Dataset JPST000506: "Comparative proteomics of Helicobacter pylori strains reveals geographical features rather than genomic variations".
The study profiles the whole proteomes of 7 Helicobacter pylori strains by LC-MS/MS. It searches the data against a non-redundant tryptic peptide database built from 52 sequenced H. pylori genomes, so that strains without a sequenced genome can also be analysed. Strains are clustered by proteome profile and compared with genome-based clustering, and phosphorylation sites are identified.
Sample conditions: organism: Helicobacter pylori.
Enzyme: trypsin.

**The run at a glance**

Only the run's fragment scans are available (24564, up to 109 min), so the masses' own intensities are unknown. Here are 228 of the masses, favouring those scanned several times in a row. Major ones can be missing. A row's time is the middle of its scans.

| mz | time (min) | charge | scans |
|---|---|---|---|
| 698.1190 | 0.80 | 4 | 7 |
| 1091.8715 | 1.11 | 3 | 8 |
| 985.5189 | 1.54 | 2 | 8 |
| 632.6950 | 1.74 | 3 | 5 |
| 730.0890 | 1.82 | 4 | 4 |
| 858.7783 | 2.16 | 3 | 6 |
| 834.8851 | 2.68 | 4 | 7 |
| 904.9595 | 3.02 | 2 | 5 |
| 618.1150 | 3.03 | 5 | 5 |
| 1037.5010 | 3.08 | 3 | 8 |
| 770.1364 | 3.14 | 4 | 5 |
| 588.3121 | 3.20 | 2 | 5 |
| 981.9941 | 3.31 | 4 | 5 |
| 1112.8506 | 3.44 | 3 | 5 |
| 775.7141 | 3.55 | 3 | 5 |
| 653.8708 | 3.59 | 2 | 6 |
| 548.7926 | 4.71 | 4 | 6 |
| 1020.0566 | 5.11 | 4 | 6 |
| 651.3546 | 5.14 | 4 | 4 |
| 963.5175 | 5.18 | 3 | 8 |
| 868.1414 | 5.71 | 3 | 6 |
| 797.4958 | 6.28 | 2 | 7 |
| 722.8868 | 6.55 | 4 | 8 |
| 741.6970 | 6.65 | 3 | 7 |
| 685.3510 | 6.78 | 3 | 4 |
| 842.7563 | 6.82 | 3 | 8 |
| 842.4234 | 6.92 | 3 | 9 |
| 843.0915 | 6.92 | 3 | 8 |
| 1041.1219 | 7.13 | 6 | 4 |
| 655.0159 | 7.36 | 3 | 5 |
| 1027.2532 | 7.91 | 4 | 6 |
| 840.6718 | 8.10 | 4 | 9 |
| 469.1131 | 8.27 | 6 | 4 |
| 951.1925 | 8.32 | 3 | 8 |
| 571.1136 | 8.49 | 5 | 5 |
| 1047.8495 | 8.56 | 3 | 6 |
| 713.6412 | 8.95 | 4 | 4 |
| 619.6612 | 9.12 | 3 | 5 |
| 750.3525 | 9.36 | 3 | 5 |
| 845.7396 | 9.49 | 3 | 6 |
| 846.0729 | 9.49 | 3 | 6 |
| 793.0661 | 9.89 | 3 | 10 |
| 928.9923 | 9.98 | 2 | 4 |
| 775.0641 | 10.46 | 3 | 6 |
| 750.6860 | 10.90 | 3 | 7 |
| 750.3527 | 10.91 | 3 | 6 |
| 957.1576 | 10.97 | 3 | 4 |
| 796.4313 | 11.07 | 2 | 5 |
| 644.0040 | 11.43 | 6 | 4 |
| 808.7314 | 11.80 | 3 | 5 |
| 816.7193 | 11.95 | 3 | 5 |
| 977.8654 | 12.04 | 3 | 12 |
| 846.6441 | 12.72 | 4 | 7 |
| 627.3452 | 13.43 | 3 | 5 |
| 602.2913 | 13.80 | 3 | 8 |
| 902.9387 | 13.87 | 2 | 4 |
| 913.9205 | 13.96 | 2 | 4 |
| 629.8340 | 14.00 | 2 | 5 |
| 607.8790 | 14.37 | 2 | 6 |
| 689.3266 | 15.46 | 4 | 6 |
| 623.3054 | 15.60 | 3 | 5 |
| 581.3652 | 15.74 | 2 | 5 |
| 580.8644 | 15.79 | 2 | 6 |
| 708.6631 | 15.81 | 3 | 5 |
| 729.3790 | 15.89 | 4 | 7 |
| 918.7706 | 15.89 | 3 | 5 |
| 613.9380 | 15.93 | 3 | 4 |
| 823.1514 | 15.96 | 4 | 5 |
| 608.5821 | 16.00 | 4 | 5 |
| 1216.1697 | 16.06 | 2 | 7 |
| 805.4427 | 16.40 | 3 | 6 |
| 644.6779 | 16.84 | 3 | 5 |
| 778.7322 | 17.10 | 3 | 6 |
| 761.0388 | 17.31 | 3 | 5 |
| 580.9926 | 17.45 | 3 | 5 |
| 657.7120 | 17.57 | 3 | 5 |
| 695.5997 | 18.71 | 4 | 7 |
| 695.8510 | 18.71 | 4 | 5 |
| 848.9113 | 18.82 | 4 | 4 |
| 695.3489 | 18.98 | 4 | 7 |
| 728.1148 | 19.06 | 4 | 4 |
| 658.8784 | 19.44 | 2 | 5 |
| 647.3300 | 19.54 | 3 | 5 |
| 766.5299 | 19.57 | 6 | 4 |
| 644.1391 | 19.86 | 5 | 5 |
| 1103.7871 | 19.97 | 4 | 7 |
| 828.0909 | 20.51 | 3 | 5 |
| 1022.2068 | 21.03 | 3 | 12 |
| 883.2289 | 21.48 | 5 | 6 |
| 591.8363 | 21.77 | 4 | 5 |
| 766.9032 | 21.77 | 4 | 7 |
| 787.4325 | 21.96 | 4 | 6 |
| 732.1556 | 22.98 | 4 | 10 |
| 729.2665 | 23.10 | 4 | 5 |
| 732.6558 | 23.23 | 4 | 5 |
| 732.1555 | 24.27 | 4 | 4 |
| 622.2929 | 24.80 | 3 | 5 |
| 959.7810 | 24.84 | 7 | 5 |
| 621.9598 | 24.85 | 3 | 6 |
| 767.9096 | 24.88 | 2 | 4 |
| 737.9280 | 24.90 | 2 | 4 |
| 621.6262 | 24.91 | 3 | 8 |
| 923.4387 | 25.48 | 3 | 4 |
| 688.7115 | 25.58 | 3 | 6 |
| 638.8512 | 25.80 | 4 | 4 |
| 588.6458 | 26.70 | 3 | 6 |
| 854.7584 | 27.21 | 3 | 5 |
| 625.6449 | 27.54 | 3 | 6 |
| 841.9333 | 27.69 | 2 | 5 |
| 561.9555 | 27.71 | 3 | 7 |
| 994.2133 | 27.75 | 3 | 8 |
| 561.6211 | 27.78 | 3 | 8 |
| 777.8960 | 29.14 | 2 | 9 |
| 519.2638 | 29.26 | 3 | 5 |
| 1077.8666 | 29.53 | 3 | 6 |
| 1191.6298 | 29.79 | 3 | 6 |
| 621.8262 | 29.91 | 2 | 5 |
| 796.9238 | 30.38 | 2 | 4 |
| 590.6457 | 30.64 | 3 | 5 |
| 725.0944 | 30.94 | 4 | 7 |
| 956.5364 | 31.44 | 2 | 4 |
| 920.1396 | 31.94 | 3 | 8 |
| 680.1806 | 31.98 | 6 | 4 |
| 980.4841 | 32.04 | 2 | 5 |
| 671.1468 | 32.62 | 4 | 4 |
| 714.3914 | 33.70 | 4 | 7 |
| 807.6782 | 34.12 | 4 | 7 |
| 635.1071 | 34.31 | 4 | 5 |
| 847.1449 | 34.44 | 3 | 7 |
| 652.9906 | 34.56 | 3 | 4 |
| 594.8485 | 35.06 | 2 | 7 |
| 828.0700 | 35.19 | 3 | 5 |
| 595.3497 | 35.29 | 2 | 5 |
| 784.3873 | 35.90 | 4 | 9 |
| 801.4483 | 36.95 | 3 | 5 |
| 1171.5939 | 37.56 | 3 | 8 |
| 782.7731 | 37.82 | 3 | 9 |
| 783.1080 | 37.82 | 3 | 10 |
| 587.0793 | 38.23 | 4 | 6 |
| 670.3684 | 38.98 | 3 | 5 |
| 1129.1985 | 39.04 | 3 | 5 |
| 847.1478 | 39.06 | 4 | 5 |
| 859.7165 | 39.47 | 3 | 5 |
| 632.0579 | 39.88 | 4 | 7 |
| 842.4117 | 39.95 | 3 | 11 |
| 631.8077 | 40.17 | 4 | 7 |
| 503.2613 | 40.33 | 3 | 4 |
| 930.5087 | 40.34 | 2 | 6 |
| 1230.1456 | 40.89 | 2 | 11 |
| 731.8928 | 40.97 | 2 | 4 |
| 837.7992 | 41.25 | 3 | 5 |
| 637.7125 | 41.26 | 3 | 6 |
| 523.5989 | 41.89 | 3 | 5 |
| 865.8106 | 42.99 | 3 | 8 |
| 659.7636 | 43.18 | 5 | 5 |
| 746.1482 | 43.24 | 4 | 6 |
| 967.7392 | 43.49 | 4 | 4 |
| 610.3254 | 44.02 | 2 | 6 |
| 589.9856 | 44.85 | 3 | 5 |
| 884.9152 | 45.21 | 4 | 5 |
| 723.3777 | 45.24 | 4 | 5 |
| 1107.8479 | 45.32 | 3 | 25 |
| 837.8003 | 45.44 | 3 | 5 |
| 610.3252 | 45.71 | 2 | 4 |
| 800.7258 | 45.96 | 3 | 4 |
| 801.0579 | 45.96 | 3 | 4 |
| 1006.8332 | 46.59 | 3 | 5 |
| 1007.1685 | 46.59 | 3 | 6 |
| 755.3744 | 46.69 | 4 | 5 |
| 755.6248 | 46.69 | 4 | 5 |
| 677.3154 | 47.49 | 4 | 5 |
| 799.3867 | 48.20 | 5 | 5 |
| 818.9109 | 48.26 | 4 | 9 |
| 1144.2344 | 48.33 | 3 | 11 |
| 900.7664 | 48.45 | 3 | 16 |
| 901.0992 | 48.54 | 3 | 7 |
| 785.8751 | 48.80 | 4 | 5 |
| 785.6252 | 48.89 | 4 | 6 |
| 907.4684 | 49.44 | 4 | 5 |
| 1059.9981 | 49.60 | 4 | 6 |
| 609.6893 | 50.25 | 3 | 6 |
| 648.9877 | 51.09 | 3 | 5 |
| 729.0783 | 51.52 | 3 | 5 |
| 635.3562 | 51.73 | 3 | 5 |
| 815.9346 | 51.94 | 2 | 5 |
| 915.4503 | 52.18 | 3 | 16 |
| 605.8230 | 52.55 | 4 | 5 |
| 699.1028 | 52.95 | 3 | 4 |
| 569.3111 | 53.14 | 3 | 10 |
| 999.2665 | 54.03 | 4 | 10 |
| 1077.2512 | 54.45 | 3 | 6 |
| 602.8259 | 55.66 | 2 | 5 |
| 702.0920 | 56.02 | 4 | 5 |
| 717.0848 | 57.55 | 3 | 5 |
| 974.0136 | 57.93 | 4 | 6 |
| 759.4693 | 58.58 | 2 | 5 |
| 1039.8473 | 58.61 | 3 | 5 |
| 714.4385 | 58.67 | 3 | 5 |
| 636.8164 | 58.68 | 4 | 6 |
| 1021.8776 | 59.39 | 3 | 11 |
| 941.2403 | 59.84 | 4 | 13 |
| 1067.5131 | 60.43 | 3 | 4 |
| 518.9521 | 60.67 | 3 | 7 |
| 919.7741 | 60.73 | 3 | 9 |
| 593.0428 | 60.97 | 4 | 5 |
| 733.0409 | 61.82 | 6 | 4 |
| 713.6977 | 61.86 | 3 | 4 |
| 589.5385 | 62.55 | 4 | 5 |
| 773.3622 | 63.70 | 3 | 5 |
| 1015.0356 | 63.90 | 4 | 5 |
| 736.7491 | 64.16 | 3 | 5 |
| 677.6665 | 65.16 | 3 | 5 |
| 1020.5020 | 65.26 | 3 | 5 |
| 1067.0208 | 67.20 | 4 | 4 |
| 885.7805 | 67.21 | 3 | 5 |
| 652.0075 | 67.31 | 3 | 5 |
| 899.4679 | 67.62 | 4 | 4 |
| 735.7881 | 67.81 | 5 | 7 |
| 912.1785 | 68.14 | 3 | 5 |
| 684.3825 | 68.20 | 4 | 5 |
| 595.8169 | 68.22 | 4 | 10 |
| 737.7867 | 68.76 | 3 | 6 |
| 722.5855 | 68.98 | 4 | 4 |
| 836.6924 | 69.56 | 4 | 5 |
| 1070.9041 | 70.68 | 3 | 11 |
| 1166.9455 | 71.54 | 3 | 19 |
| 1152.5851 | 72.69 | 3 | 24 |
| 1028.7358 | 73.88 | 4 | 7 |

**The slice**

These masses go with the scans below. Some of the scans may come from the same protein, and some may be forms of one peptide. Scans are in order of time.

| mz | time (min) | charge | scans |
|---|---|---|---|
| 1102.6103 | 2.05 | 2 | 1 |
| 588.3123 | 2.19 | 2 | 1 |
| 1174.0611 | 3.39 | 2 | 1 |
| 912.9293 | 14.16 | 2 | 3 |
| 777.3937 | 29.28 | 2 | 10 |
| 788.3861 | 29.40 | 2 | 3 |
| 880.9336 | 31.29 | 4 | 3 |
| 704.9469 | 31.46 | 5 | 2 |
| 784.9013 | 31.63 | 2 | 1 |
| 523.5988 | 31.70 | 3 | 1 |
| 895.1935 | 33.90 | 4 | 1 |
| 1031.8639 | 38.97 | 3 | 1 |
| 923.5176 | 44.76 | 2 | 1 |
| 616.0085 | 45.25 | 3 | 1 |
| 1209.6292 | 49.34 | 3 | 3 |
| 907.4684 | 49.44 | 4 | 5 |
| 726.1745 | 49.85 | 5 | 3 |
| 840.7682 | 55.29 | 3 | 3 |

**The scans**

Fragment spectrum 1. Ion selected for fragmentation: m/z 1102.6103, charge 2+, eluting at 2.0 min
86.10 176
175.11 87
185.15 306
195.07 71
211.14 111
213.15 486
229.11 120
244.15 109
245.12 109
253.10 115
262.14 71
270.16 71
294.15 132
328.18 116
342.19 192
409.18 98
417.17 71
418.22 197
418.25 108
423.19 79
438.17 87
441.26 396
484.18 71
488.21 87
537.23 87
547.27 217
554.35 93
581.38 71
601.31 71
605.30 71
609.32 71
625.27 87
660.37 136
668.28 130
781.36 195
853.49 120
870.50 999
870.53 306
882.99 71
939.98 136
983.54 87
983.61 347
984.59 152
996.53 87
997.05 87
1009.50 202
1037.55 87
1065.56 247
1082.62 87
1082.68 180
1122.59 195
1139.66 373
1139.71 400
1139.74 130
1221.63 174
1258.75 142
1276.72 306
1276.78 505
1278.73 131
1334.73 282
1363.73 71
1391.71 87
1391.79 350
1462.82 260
Peak annotations: y4 at 418.25, y6 +IE at 660.37, y8 +PI at 870.50, y10 +VL at 1082.68, y11 +G at 1139.66, y12 +H at 1276.72, y13 +D at 1391.79, y14 +A at 1462.82, y18++ at 939.98, y19++ +I at 996.53, b4 at 441.26, b5 +L at 554.35, b12 at 1221.63, b13 +L at 1334.73, y8-NH3 at 853.49, y12-H2O at 1258.75, y20-NH3++ at 1037.55, int. DHGV at 409.18
Peptide call: IVIDLMGADHGVLPIIEGVSR
Conf.: 0.99
From: a variant or close relative of Phosphate acyltransferase (plsX, O24993)

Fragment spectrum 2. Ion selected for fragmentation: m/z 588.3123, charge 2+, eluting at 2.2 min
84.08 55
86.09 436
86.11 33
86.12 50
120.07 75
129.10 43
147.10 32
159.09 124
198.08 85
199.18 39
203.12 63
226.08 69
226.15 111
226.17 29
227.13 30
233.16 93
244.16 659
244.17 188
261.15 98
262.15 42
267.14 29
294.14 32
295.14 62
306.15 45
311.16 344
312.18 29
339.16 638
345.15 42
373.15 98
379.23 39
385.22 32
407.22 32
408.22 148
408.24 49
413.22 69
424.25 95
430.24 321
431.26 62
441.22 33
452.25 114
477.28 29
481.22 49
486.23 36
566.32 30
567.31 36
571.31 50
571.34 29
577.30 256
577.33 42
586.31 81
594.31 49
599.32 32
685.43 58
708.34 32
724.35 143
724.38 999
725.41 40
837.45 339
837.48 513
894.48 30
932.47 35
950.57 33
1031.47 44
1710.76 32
Peak annotations: y2 +PK at 244.17, y3 +W at 430.24, y4 +F at 577.30, y5 +F at 724.38, y6 +L at 837.45, b4 at 339.16, b5 +L at 452.25, b6 +F at 599.32, b8 +FW at 932.47, y3-NH3 at 413.22, int. LFFW at 594.31, imm(K-NH3) at 84.08, imm(L/I) at 86.09
Peptide call: N[-17.0265]GAILFFWPK
Conf.: 0.40
From: Alkyl hydroperoxide reductase C (ahpC, P21762), if the peptide is right

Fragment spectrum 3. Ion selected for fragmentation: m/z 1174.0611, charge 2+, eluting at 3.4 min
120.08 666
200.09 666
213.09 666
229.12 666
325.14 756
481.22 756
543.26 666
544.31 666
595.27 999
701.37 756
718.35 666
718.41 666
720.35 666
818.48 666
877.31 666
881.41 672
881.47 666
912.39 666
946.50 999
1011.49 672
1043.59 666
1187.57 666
Peak annotations: b7 at 718.35
Peptide call: NASQGLFVSMKDNGTNFM[+15.9949]GALK at M+1
Conf.: 0.25
Alternative assignments: NASQGLFVSM[+15.9949]KDNGTNFMGALK at M+1, 0.20; NASQGLFVSM[+15.9949]KDN[+0.9840]GTNFMGALK, 0.05
From: Flagellar hook-associated protein 1 (hap1, Q9AM03), if the peptide is right

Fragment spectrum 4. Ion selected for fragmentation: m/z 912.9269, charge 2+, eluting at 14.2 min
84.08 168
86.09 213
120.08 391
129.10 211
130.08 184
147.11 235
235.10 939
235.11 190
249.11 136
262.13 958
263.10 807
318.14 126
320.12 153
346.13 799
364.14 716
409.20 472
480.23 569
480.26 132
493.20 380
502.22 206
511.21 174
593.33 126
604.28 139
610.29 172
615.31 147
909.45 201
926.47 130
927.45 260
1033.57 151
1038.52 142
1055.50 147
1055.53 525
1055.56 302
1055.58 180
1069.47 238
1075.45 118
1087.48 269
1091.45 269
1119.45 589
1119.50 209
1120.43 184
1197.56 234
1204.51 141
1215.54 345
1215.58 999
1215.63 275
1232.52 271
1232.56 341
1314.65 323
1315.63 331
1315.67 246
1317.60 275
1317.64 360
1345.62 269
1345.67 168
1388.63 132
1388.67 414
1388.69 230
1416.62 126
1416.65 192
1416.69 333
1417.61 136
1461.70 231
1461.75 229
Peak annotations: y2 +DK at 262.13, y3 +F at 409.20, y4 +A at 480.23, y5 +I at 593.33, y9 at 1055.53, y10 +C[+57.0215] at 1215.58, y11 +V at 1314.65, y12 +F at 1461.70, b2 +DF at 263.10, b3 +T at 364.14, b4 +F at 511.21, b5 +V at 610.29, b9 at 1119.45, b10 +I at 1232.52, b11 +I at 1345.62, b12 +A at 1416.65, y9-NH3 at 1038.52, y10-H2O at 1197.56, b3-H2O at 346.13, b4-H2O at 493.20, a11 at 1317.60, imm(K-NH3) at 84.08, imm(L/I) at 86.09
Peptide call: DFTFVC[+57.0215]PTEIIAFDK with a sodium ion in place of a proton (+21.982 Da); the site is not settled
Conf.: 0.90
From: Alkyl hydroperoxide reductase C (ahpC, P21762)

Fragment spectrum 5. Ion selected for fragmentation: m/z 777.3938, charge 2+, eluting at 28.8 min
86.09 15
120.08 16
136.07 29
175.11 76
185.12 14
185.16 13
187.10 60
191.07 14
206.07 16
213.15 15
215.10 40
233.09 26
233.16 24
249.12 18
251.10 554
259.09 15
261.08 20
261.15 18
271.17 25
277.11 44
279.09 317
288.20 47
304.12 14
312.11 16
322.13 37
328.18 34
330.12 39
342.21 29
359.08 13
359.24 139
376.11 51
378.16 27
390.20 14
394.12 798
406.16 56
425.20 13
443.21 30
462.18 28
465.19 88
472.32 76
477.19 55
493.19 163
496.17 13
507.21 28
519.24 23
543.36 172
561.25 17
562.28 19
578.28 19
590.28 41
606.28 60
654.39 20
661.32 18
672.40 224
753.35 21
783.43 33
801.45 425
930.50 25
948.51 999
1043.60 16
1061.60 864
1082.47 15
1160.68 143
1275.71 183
Peak annotations: y3 +ALR at 359.24, y4 +I at 472.32, y5 +A at 543.36, y6 +E at 672.40, y7 +E at 801.45, y8 +F at 948.51, y9 +L at 1061.60, y10 +V at 1160.68, y11 +D at 1275.71, b3 +DYD at 394.12, b4 +V at 493.19, b5 +L at 606.28, b6 +F at 753.35, b9 +EEA at 1082.47, y3-NH3 at 342.21, y6-H2O at 654.39, y7-H2O at 783.43, y8-H2O at 930.50, y9-H2O at 1043.60, b3-H2O at 376.11, a4 at 465.19, a5 at 578.28, int. FEE at 406.16, int. FEEA at 477.19, int. LFEE at 519.24, imm(L/I) at 86.09
Peptide call: DYDVLFEEAIALR
Conf.: 0.99
From: Alkyl hydroperoxide reductase C (ahpC, P21762)

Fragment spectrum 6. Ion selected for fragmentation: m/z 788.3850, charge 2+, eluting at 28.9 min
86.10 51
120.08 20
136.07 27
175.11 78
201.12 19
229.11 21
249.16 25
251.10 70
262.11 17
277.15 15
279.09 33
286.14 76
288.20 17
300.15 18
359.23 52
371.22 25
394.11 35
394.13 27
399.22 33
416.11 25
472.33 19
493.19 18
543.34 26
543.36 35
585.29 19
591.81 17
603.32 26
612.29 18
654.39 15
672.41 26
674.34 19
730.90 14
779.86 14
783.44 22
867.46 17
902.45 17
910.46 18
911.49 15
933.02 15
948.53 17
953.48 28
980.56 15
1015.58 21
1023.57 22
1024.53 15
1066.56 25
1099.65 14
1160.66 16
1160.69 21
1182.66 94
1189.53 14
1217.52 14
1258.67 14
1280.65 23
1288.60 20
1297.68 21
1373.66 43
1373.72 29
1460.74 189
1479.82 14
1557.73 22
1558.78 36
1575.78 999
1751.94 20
Against scan 5, this peptide measures about 21.98 Da heavier. The peaks in common include that scan's y3, y4, y5, y6, y8 and y10. Moved by the same mass: scan 5's b3 to 416.11, y11 to 1297.68.
Peak annotations: y3 +ALR at 359.23, y4 +I at 472.33, y5 +A at 543.36, y6 +E at 672.41, y8 +FE at 948.53, y10 +VL at 1160.66, y11 +D[+21.9819] at 1297.68, y12 +Y at 1460.74, b3 +DYD[+21.9819] at 416.11, b10 at 1217.52, y6-H2O at 654.39, y7-H2O at 783.44, y11-NH3 at 1280.65, precursor-NH3++ at 779.86, imm(L/I) at 86.10
Peptide call: DYDVLFEEAIALR plus a sodium ion in place of a proton (+21.982 Da), site not determined
Conf.: 0.90
From: Alkyl hydroperoxide reductase C (ahpC, P21762)

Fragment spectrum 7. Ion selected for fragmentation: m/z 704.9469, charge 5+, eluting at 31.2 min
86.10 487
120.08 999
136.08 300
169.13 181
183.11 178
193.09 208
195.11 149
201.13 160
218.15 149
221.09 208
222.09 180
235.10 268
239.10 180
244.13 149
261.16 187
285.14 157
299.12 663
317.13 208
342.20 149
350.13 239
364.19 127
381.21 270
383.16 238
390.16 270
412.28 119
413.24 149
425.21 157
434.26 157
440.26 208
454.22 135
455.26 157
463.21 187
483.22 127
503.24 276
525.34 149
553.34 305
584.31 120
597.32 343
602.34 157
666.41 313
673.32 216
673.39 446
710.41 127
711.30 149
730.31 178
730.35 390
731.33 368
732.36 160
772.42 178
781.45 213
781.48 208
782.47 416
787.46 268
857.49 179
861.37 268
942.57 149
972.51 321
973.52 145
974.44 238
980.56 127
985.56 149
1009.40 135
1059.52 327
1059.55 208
Peak annotations: y2 +AK at 218.15, y3 +Y at 381.21, y5 +YE at 673.32, y6 +G at 730.35, y7 +M at 861.37, b4 at 440.26, b5 +L at 553.34, b7 +LD at 781.45, b9++ +AG at 455.26, b10 +A at 980.56, y2-NH3 at 201.13, y3-NH3 at 364.19, int. GYE at 350.13, int. PEY at 390.16, int. LLDA at 413.24, imm(L/I) at 86.10, imm(Y) at 136.08
Peptide call: RPSVLLDAGANTDC[+57.0215]KPEYLIDFALMGYEYAK
Conf.: 0.90
From: Phosphate acyltransferase (plsX, O24993)

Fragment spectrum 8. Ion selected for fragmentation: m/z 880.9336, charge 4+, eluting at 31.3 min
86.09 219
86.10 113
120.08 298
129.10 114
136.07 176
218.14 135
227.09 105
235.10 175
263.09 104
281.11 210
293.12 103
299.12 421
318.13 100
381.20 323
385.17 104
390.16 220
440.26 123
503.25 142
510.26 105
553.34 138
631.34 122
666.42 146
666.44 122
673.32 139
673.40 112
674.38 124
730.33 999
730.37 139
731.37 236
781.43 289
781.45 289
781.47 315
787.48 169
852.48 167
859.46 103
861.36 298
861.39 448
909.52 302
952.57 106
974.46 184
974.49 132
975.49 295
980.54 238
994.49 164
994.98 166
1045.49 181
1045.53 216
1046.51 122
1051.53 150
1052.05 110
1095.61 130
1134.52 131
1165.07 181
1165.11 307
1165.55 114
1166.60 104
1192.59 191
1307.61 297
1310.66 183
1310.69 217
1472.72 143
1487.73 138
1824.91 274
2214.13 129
Same neutral mass as scan 7, in a different charge state and at about the same time. Recurring here: scan 7's b4, b5, b7, b10, y5, y6 and y7.
Peak annotations: y4 at 510.26, y5 +Y at 673.32, y6 +G at 730.33, y7 +M at 861.39, y8 +L at 974.46, y9 +A at 1045.49, y10 +F at 1192.59, y11 +D at 1307.61, b4 at 440.26, b5 +L at 553.34, b6 +L at 666.44, b7 +D at 781.45, b8 +A at 852.48, b9 +G at 909.52, b10 +A at 980.54, b13 +NTD at 1310.66, b17 at 1824.91, b18++ +Y at 994.49, b20 +LI at 2214.13, b21++ +D at 1165.07
Peptide call: RPSVLLDAGANTDC[+57.0215]KPEYLIDFALMGYEYAK
Conf.: 0.99
From: Phosphate acyltransferase (plsX, O24993)

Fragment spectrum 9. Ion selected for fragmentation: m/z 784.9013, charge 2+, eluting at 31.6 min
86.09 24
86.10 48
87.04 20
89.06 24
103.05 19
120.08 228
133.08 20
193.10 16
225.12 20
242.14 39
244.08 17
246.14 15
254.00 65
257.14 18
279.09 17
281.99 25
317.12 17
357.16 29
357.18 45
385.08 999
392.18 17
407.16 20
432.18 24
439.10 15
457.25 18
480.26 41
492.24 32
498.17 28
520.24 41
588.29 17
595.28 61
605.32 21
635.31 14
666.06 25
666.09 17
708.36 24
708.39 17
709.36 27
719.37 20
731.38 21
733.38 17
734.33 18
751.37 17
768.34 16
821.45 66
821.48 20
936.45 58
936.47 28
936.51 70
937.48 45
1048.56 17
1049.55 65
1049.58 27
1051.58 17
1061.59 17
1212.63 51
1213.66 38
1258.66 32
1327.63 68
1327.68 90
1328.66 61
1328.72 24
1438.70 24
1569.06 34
Peak annotations: y4 at 480.26, y5 +D at 595.28, y6 +L at 708.36, y7 +L at 821.45, y8 +D at 936.47, y9 +I at 1049.55, y10 +Y at 1212.63, y11 +D at 1327.63, b3 +LQD at 357.18, b4 +Y at 520.24, y12-NH3 at 1438.70, y12-H2O++ at 719.37, a4 at 492.24, imm(L/I) at 86.10
Peptide call: LQDYIDLLDSFAR
Conf.: 0.99
From: Flagellar hook-associated protein 1 (hap1, Q9AM03)

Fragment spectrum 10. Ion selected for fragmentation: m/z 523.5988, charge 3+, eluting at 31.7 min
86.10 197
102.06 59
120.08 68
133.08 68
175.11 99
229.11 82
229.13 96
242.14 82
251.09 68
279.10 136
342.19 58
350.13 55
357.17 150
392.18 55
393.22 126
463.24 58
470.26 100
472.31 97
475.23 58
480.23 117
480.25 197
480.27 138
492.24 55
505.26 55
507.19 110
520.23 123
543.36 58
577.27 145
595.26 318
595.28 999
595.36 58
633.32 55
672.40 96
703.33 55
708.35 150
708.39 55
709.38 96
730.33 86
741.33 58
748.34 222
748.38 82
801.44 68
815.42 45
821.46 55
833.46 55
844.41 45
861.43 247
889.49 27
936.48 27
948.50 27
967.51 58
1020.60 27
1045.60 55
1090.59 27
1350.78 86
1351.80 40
Same neutral mass as scan 9, at another charge and at about the same time. Shared peaks include scan 9's b3, b4, y4, y5, y6, y7 and y8.
Peak annotations: y3 +FAR at 393.22, y4 +S at 480.25, y5 +D at 595.28, y6 +L at 708.35, y7 +L at 821.46, y8 +D at 936.48, b2 +LQ at 242.14, b3 +D at 357.17, b4 +Y at 520.23, b5 +I at 633.32, b6 +D at 748.34, b7 +L at 861.43, y2-NH3 at 229.13, y5-H2O at 577.27, b6-H2O at 730.33, b7-NH3 at 844.41, int. DYI at 392.18, int. YIDL at 505.26, imm(L/I) at 86.10, imm(F) at 120.08
Peptide call: LQDYIDLLDSFAR
Conf.: 0.99
From: Flagellar hook-associated protein 1 (hap1, Q9AM03)

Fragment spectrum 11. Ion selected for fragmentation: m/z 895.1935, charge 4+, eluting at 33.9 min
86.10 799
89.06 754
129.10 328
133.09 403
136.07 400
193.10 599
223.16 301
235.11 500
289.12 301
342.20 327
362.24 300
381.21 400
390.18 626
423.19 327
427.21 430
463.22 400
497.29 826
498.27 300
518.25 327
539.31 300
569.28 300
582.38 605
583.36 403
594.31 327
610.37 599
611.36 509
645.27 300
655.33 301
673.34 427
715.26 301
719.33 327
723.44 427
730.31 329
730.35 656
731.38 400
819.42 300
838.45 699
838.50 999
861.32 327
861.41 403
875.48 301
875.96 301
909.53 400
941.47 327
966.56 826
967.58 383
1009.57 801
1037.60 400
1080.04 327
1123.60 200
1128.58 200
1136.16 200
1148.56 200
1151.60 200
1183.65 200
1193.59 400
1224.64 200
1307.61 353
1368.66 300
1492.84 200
Peak annotations: y3 +YAK at 381.21, y6 +GYE at 730.35, y11 at 1307.61, b4 at 497.29, b5 +L at 610.37, b6 +L at 723.44, b6++ at 362.24, b8 +DA at 909.53, b9 +G at 966.56, b10 +A at 1037.60, b11 +N at 1151.60, b17++ at 941.47, b21++ at 1193.59, b15-H2O++ at 819.42, a5 at 582.38, imm(L/I) at 86.10
Peptide call: [+57.0215]-RPSVLLDAGANTDC[+57.0215]KPEYLIDFALMGYEYAK
Conf.: 0.35
From: Phosphate acyltransferase (plsX, O24993), if the peptide is right

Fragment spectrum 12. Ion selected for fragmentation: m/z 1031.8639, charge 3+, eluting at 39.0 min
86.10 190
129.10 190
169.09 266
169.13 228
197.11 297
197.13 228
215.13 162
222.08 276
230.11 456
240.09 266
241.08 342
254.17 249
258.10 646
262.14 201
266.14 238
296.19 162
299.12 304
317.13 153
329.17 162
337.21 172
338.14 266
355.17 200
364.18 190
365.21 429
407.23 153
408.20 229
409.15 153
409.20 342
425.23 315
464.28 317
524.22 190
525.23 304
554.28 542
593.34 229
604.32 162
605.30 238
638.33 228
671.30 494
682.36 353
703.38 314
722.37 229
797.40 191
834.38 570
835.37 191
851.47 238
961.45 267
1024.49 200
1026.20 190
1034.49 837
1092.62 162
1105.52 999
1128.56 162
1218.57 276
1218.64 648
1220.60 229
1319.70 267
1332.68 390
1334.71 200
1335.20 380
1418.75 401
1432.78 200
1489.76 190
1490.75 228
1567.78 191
Peak annotations: y2 +DK at 262.14, y3 +F at 409.20, y5 +FD at 671.30, y6 +Y at 834.38, y8 +SI at 1034.49, y9 +A at 1105.52, y13 at 1489.76, y24++ at 1334.71, y26++ +PA at 1418.75, b10++ at 554.28, b12++ +PA at 638.33, b2-H2O at 240.09, b2-NH3 at 241.08, b3-NH3 at 338.14, b6-H2O at 604.32, b6-NH3 at 605.30, b7-H2O at 703.38, b9-H2O at 961.45, a2 at 230.11, precursor-NH3+++ at 1026.20, int. PV at 197.13, int. PAPV at 365.21, imm(L/I) at 86.10, y24++ 13C at 1335.20
Peptide call: QEPAPVVEEKPAIESGTIIASIYFDFDK
Conf.: 0.90
From: Peptidoglycan-binding protein (BIZ48_07135, A0A1Q9JC45)

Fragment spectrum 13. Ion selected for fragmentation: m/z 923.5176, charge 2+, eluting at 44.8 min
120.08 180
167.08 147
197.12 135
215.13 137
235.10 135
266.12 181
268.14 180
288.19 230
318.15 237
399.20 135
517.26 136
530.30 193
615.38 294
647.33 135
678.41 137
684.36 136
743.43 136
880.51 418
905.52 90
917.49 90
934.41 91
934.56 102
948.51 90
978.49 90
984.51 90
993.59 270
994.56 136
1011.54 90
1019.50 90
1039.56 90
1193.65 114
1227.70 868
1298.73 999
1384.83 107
Peak annotations: y7 at 880.51, y8 +L at 993.59, y10 +SF at 1227.70, y11 +A at 1298.73, b5-H2O at 530.30
Peptide call: VFSTIASFLHQVVELR
Conf.: 0.90
From: a variant or close relative of NADH-quinone oxidoreductase subunit L (EC574_07070, A0A438ZEM9)

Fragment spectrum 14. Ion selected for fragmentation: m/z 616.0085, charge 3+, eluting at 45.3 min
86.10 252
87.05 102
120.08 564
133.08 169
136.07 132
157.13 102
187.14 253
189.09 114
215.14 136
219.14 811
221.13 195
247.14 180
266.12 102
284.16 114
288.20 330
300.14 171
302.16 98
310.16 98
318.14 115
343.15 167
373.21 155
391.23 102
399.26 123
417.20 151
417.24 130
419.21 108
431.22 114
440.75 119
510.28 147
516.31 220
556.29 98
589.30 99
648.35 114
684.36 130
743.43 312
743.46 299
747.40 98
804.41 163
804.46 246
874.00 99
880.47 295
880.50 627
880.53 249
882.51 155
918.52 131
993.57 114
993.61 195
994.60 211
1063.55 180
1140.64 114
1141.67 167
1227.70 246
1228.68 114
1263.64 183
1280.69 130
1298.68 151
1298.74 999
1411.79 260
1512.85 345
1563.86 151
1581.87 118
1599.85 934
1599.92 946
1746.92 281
Same neutral mass as scan 13, in a different charge state and at about the same time. Recurring here: that scan's y7, y10 and y11.
Peak annotations: y2 +LR at 288.20, y3 +E at 417.24, y4 +V at 516.31, y6 +QV at 743.43, y7 +H at 880.50, y7++ at 440.75, y8 +L at 993.57, y9 +F at 1140.64, y10 +S at 1227.70, y11 +A at 1298.74, y12 +I at 1411.79, y13 +T at 1512.85, y14 +S at 1599.85, y15 +F at 1746.92, b2 +VF at 247.14, y11-H2O at 1280.69, y14-H2O at 1581.87, b4-H2O at 417.20, a2 at 219.14, int. STIA at 373.21, imm(L/I) at 86.10, imm(F) at 120.08
Peptide call: VFSTIASFLHQVVELR
Conf.: 0.99
From: a variant or close relative of NADH-quinone oxidoreductase subunit L (EC574_07070, A0A438ZEM9)

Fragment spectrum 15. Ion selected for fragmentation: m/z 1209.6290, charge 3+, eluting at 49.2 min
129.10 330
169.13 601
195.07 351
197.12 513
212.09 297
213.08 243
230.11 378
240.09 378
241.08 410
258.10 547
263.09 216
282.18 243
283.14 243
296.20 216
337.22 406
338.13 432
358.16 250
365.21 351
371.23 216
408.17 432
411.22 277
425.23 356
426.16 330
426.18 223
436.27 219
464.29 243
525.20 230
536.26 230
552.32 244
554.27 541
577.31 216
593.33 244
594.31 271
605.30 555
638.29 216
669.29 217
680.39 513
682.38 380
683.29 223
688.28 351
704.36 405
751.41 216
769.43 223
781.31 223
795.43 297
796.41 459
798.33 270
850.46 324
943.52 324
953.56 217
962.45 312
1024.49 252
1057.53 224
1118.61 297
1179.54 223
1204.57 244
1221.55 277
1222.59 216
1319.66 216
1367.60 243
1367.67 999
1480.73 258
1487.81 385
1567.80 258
Relative to scan 12, this peptide measures about 533.30 Da heavier. Moved by the same mass: that scan's y2 to 795.43 (y6 here), y5 to 1204.57 (y9 here), y6 to 1367.67 (y10 here), y8 to 1567.80 (y12 here).
Peak annotations: y4 at 552.32, y5 +K at 680.39, y6 +D at 795.43, y8 +DF at 1057.53, y9 +F at 1204.57, y10 +Y at 1367.67, y11 +I at 1480.73, y12 +S at 1567.80, y3-H2O at 371.23, b2-NH3 at 241.08, b6-NH3 at 605.30, b7-NH3 at 704.36, b9-NH3 at 962.45, b11-NH3++ at 594.31, int. PVV at 296.20, int. PAPVV at 464.29, int. PVVEEK at 682.38
Peptide call: QEPAPVVEEKPAIESGTIIASIYFDFDKYEIK
Conf.: 0.60
From: Peptidoglycan-binding protein (BIZ48_07135, A0A1Q9JC45), if the peptide is right

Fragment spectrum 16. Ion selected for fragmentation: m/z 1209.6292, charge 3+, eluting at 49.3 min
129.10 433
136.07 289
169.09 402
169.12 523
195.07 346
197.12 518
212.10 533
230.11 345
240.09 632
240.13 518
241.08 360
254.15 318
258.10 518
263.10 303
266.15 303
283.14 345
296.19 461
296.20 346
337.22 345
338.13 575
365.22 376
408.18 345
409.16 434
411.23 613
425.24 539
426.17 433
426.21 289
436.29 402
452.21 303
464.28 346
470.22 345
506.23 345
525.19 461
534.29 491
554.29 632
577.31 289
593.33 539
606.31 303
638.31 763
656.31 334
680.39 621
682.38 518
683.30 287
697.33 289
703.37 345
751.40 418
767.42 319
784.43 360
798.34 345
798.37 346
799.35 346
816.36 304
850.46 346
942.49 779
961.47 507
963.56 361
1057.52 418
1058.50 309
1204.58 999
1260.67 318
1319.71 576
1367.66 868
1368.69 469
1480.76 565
Against scan 12, this peptide measures about 533.30 Da heavier. The peaks in common include scan 12's b10++. Moved by the same mass: scan 12's y3 to 942.49 (y7 here), y5 to 1204.58 (y9 here), y6 to 1367.66 (y10 here).
Peak annotations: y5 at 680.39, y7 +FD at 942.49, y8 +D at 1057.52, y9 +F at 1204.58, y10 +Y at 1367.66, y11 +I at 1480.76, y22++ at 1260.67, b10++ at 554.29, y1-H2O at 129.10, y4-H2O at 534.29, b2-NH3 at 241.08, b3-NH3 at 338.13, b4-H2O at 408.18, b4-NH3 at 409.16, b5-NH3 at 506.23, b7-H2O at 703.37, b9-H2O at 961.47, a2 at 230.11, int. PAPV at 365.22, int. PAIE at 411.23, int. YFD at 426.17, int. PAPVVE at 593.33, int. PVVEEK at 682.38
Peptide call: QEPAPVVEEKPAIESGTIIASIYFDFDKYEIK
Conf.: 0.60
From: Peptidoglycan-binding protein (BIZ48_07135, A0A1Q9JC45), if the peptide is right

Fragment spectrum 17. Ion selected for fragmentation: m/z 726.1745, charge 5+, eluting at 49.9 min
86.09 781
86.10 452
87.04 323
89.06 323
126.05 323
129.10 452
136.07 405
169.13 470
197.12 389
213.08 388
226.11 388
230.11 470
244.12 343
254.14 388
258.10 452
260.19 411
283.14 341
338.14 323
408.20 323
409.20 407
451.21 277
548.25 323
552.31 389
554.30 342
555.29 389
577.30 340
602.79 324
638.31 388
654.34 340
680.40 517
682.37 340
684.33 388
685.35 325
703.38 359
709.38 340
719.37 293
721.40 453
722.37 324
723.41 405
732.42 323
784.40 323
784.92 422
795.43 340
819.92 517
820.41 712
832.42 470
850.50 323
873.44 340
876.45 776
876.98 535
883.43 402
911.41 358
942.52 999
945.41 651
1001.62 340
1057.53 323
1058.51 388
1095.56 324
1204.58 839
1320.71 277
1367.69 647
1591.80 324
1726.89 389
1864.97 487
Peak annotations: y2 +IK at 260.19, y4 +YE at 552.31, y5 +K at 680.40, y6 +D at 795.43, y7 +F at 942.52, y8 +D at 1057.53, y9 +F at 1204.58, y9++ at 602.79, y10++ +Y at 684.33, y12++ +SI at 784.40, y13++ +A at 819.92, y14++ +I at 876.45, y15 +I at 1864.97, b7 at 721.40, b10++ +EEK at 554.30, b3-NH3 at 338.14, b7-H2O at 703.38, b8-H2O at 832.42, b17-NH3++ at 873.44, imm(Y) at 136.07
Peptide call: QEPAPVVEEKPAIESGTIIASIYFDFDKYEIK
Conf.: 0.90
From: Peptidoglycan-binding protein (BIZ48_07135, A0A1Q9JC45)

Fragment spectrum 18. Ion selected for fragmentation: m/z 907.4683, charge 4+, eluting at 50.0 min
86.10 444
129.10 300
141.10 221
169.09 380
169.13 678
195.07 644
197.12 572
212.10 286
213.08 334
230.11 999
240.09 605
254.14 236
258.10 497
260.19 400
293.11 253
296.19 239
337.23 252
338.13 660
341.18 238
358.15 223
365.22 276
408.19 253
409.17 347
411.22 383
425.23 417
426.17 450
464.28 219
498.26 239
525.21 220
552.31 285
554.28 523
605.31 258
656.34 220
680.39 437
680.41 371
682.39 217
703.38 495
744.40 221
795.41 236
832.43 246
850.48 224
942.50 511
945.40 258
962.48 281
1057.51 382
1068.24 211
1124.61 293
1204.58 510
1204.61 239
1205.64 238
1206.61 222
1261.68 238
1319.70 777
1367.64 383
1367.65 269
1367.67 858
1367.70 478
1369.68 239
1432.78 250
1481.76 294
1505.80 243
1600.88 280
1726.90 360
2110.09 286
The same neutral mass as scan 17, at another charge and at about the same time. Shared peaks include scan 17's y4, y5, y6, y7 and y9.
Peak annotations: y4 at 552.31, y5 +K at 680.41, y6 +D at 795.41, y7 +F at 942.50, y8 +D at 1057.51, y9 +F at 1204.58, y10 +Y at 1367.65, y18 at 2110.09, b2 +QE at 258.10, b11 at 1204.61, b2-H2O at 240.09, b4-H2O at 408.19, b4-NH3 at 409.17, b7-H2O at 703.38, b8-H2O at 832.43, int. PAPV at 365.22, int. YFD at 426.17, int. PAIES at 498.26, int. PVVEE at 554.28, imm(L/I) at 86.10
Peptide call: QEPAPVVEEKPAIESGTIIASIYFDFDKYEIK
Conf.: 0.90
From: Peptidoglycan-binding protein (BIZ48_07135, A0A1Q9JC45)

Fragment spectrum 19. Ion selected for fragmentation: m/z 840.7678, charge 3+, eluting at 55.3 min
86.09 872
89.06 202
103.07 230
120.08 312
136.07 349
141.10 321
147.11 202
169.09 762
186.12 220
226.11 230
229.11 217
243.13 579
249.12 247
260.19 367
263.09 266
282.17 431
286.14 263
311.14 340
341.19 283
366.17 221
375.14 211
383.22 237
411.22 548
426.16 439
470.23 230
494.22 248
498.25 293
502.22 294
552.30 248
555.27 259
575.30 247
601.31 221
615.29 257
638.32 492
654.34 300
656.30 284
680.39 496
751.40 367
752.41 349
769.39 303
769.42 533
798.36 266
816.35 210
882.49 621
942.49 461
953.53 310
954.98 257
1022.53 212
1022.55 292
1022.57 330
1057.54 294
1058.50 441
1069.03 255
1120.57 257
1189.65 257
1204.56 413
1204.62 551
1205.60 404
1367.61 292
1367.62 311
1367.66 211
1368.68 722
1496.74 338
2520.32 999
Compared with scan 17, the neutral mass is about 1106.55 Da lighter. Recurring here: scan 17's y2, y4, y5, y8 and y9.
Peak annotations: y2 +IK at 260.19, y4 +YE at 552.30, y5 +K at 680.39, y7 +FD at 942.49, y8 +D at 1057.54, y9 +F at 1204.56, y10 +Y at 1367.66, b2 +PA at 169.09, b4 +IE at 411.22, b5 +S at 498.25, b6 +G at 555.27, b8 +TI at 769.42, b9 +I at 882.49, b10 +A at 953.53, y3-H2O++ at 186.12, b7-H2O at 638.32, b8-H2O at 751.40, b11-H2O at 1022.55, a2 at 141.10, imm(L/I) at 86.09
Peptide call: PAIESGTIIASIYFDFDKYEIK
Conf.: 0.99
From: Peptidoglycan-binding protein (BIZ48_07135, A0A1Q9JC45)

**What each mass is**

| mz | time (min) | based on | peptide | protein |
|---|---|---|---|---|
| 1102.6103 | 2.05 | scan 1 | IVIDLMGADHGVLPIIEGVSR | a variant or close relative of plsX |
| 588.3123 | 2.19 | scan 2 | N[-17.0265]GAILFFWPK (only a guess) | ahpC, if the peptide is right |
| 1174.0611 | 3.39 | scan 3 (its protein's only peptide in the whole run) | NASQGLFVSMKDNGTNFM[+15.9949]GALK at M+1 (only a guess) | hap1, if the peptide is right (rests on one peptide) |
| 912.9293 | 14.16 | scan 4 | DFTFVC[+57.0215]PTEIIAFDK with a sodium ion in place of a proton (+21.982 Da) (unlocalised) | ahpC |
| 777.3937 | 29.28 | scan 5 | DYDVLFEEAIALR | ahpC |
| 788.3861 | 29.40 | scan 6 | DYDVLFEEAIALR with a sodium ion in place of a proton (+21.982 Da); the site is not settled | ahpC |
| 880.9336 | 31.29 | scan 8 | RPSVLLDAGANTDC[+57.0215]KPEYLIDFALMGYEYAK | plsX |
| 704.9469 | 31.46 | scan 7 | RPSVLLDAGANTDC[+57.0215]KPEYLIDFALMGYEYAK | plsX |
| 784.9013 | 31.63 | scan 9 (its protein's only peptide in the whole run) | LQDYIDLLDSFAR | hap1 (rests on one peptide) |
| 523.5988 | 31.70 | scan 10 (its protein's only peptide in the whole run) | LQDYIDLLDSFAR | hap1 (rests on one peptide) |
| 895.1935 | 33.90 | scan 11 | [+57.0215]-RPSVLLDAGANTDC[+57.0215]KPEYLIDFALMGYEYAK (only a guess) | plsX, if the peptide is right |
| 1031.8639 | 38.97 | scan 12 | QEPAPVVEEKPAIESGTIIASIYFDFDK | Peptidoglycan-binding protein (A0A1Q9JC45) |
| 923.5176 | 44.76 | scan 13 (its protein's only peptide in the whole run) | VFSTIASFLHQVVELR | a variant or close relative of NADH-quinone oxidoreductase subunit L (A0A438ZEM9) (rests on one peptide) |
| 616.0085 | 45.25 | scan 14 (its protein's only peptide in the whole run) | VFSTIASFLHQVVELR | a variant or close relative of NADH-quinone oxidoreductase subunit L (A0A438ZEM9) (rests on one peptide) |
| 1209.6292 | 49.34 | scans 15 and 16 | QEPAPVVEEKPAIESGTIIASIYFDFDKYEIK (uncertain) | Peptidoglycan-binding protein (A0A1Q9JC45), if the peptide is right |
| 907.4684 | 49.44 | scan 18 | QEPAPVVEEKPAIESGTIIASIYFDFDKYEIK | Peptidoglycan-binding protein (A0A1Q9JC45) |
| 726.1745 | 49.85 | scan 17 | QEPAPVVEEKPAIESGTIIASIYFDFDKYEIK | Peptidoglycan-binding protein (A0A1Q9JC45) |
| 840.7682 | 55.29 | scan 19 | PAIESGTIIASIYFDFDKYEIK | Peptidoglycan-binding protein (A0A1Q9JC45) |

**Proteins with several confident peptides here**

- Scans 1, 7 and 8: 2 peptides of Phosphate acyltransferase (plsX, O24993) or of its close relatives. Scan 11 may belong here too.
- Scans 4, 5 and 6: 2 peptides of Alkyl hydroperoxide reductase C (ahpC, P21762). These scans cover residues 44-58 and 112-124 of its 198 residues. Scan 2 may belong here too.
- Scans 12, 17, 18 and 19: 3 peptides of Peptidoglycan-binding protein (BIZ48_07135, A0A1Q9JC45). These scans cover residues 59-90 of its 183 residues. Scans 15 and 16 may belong here too.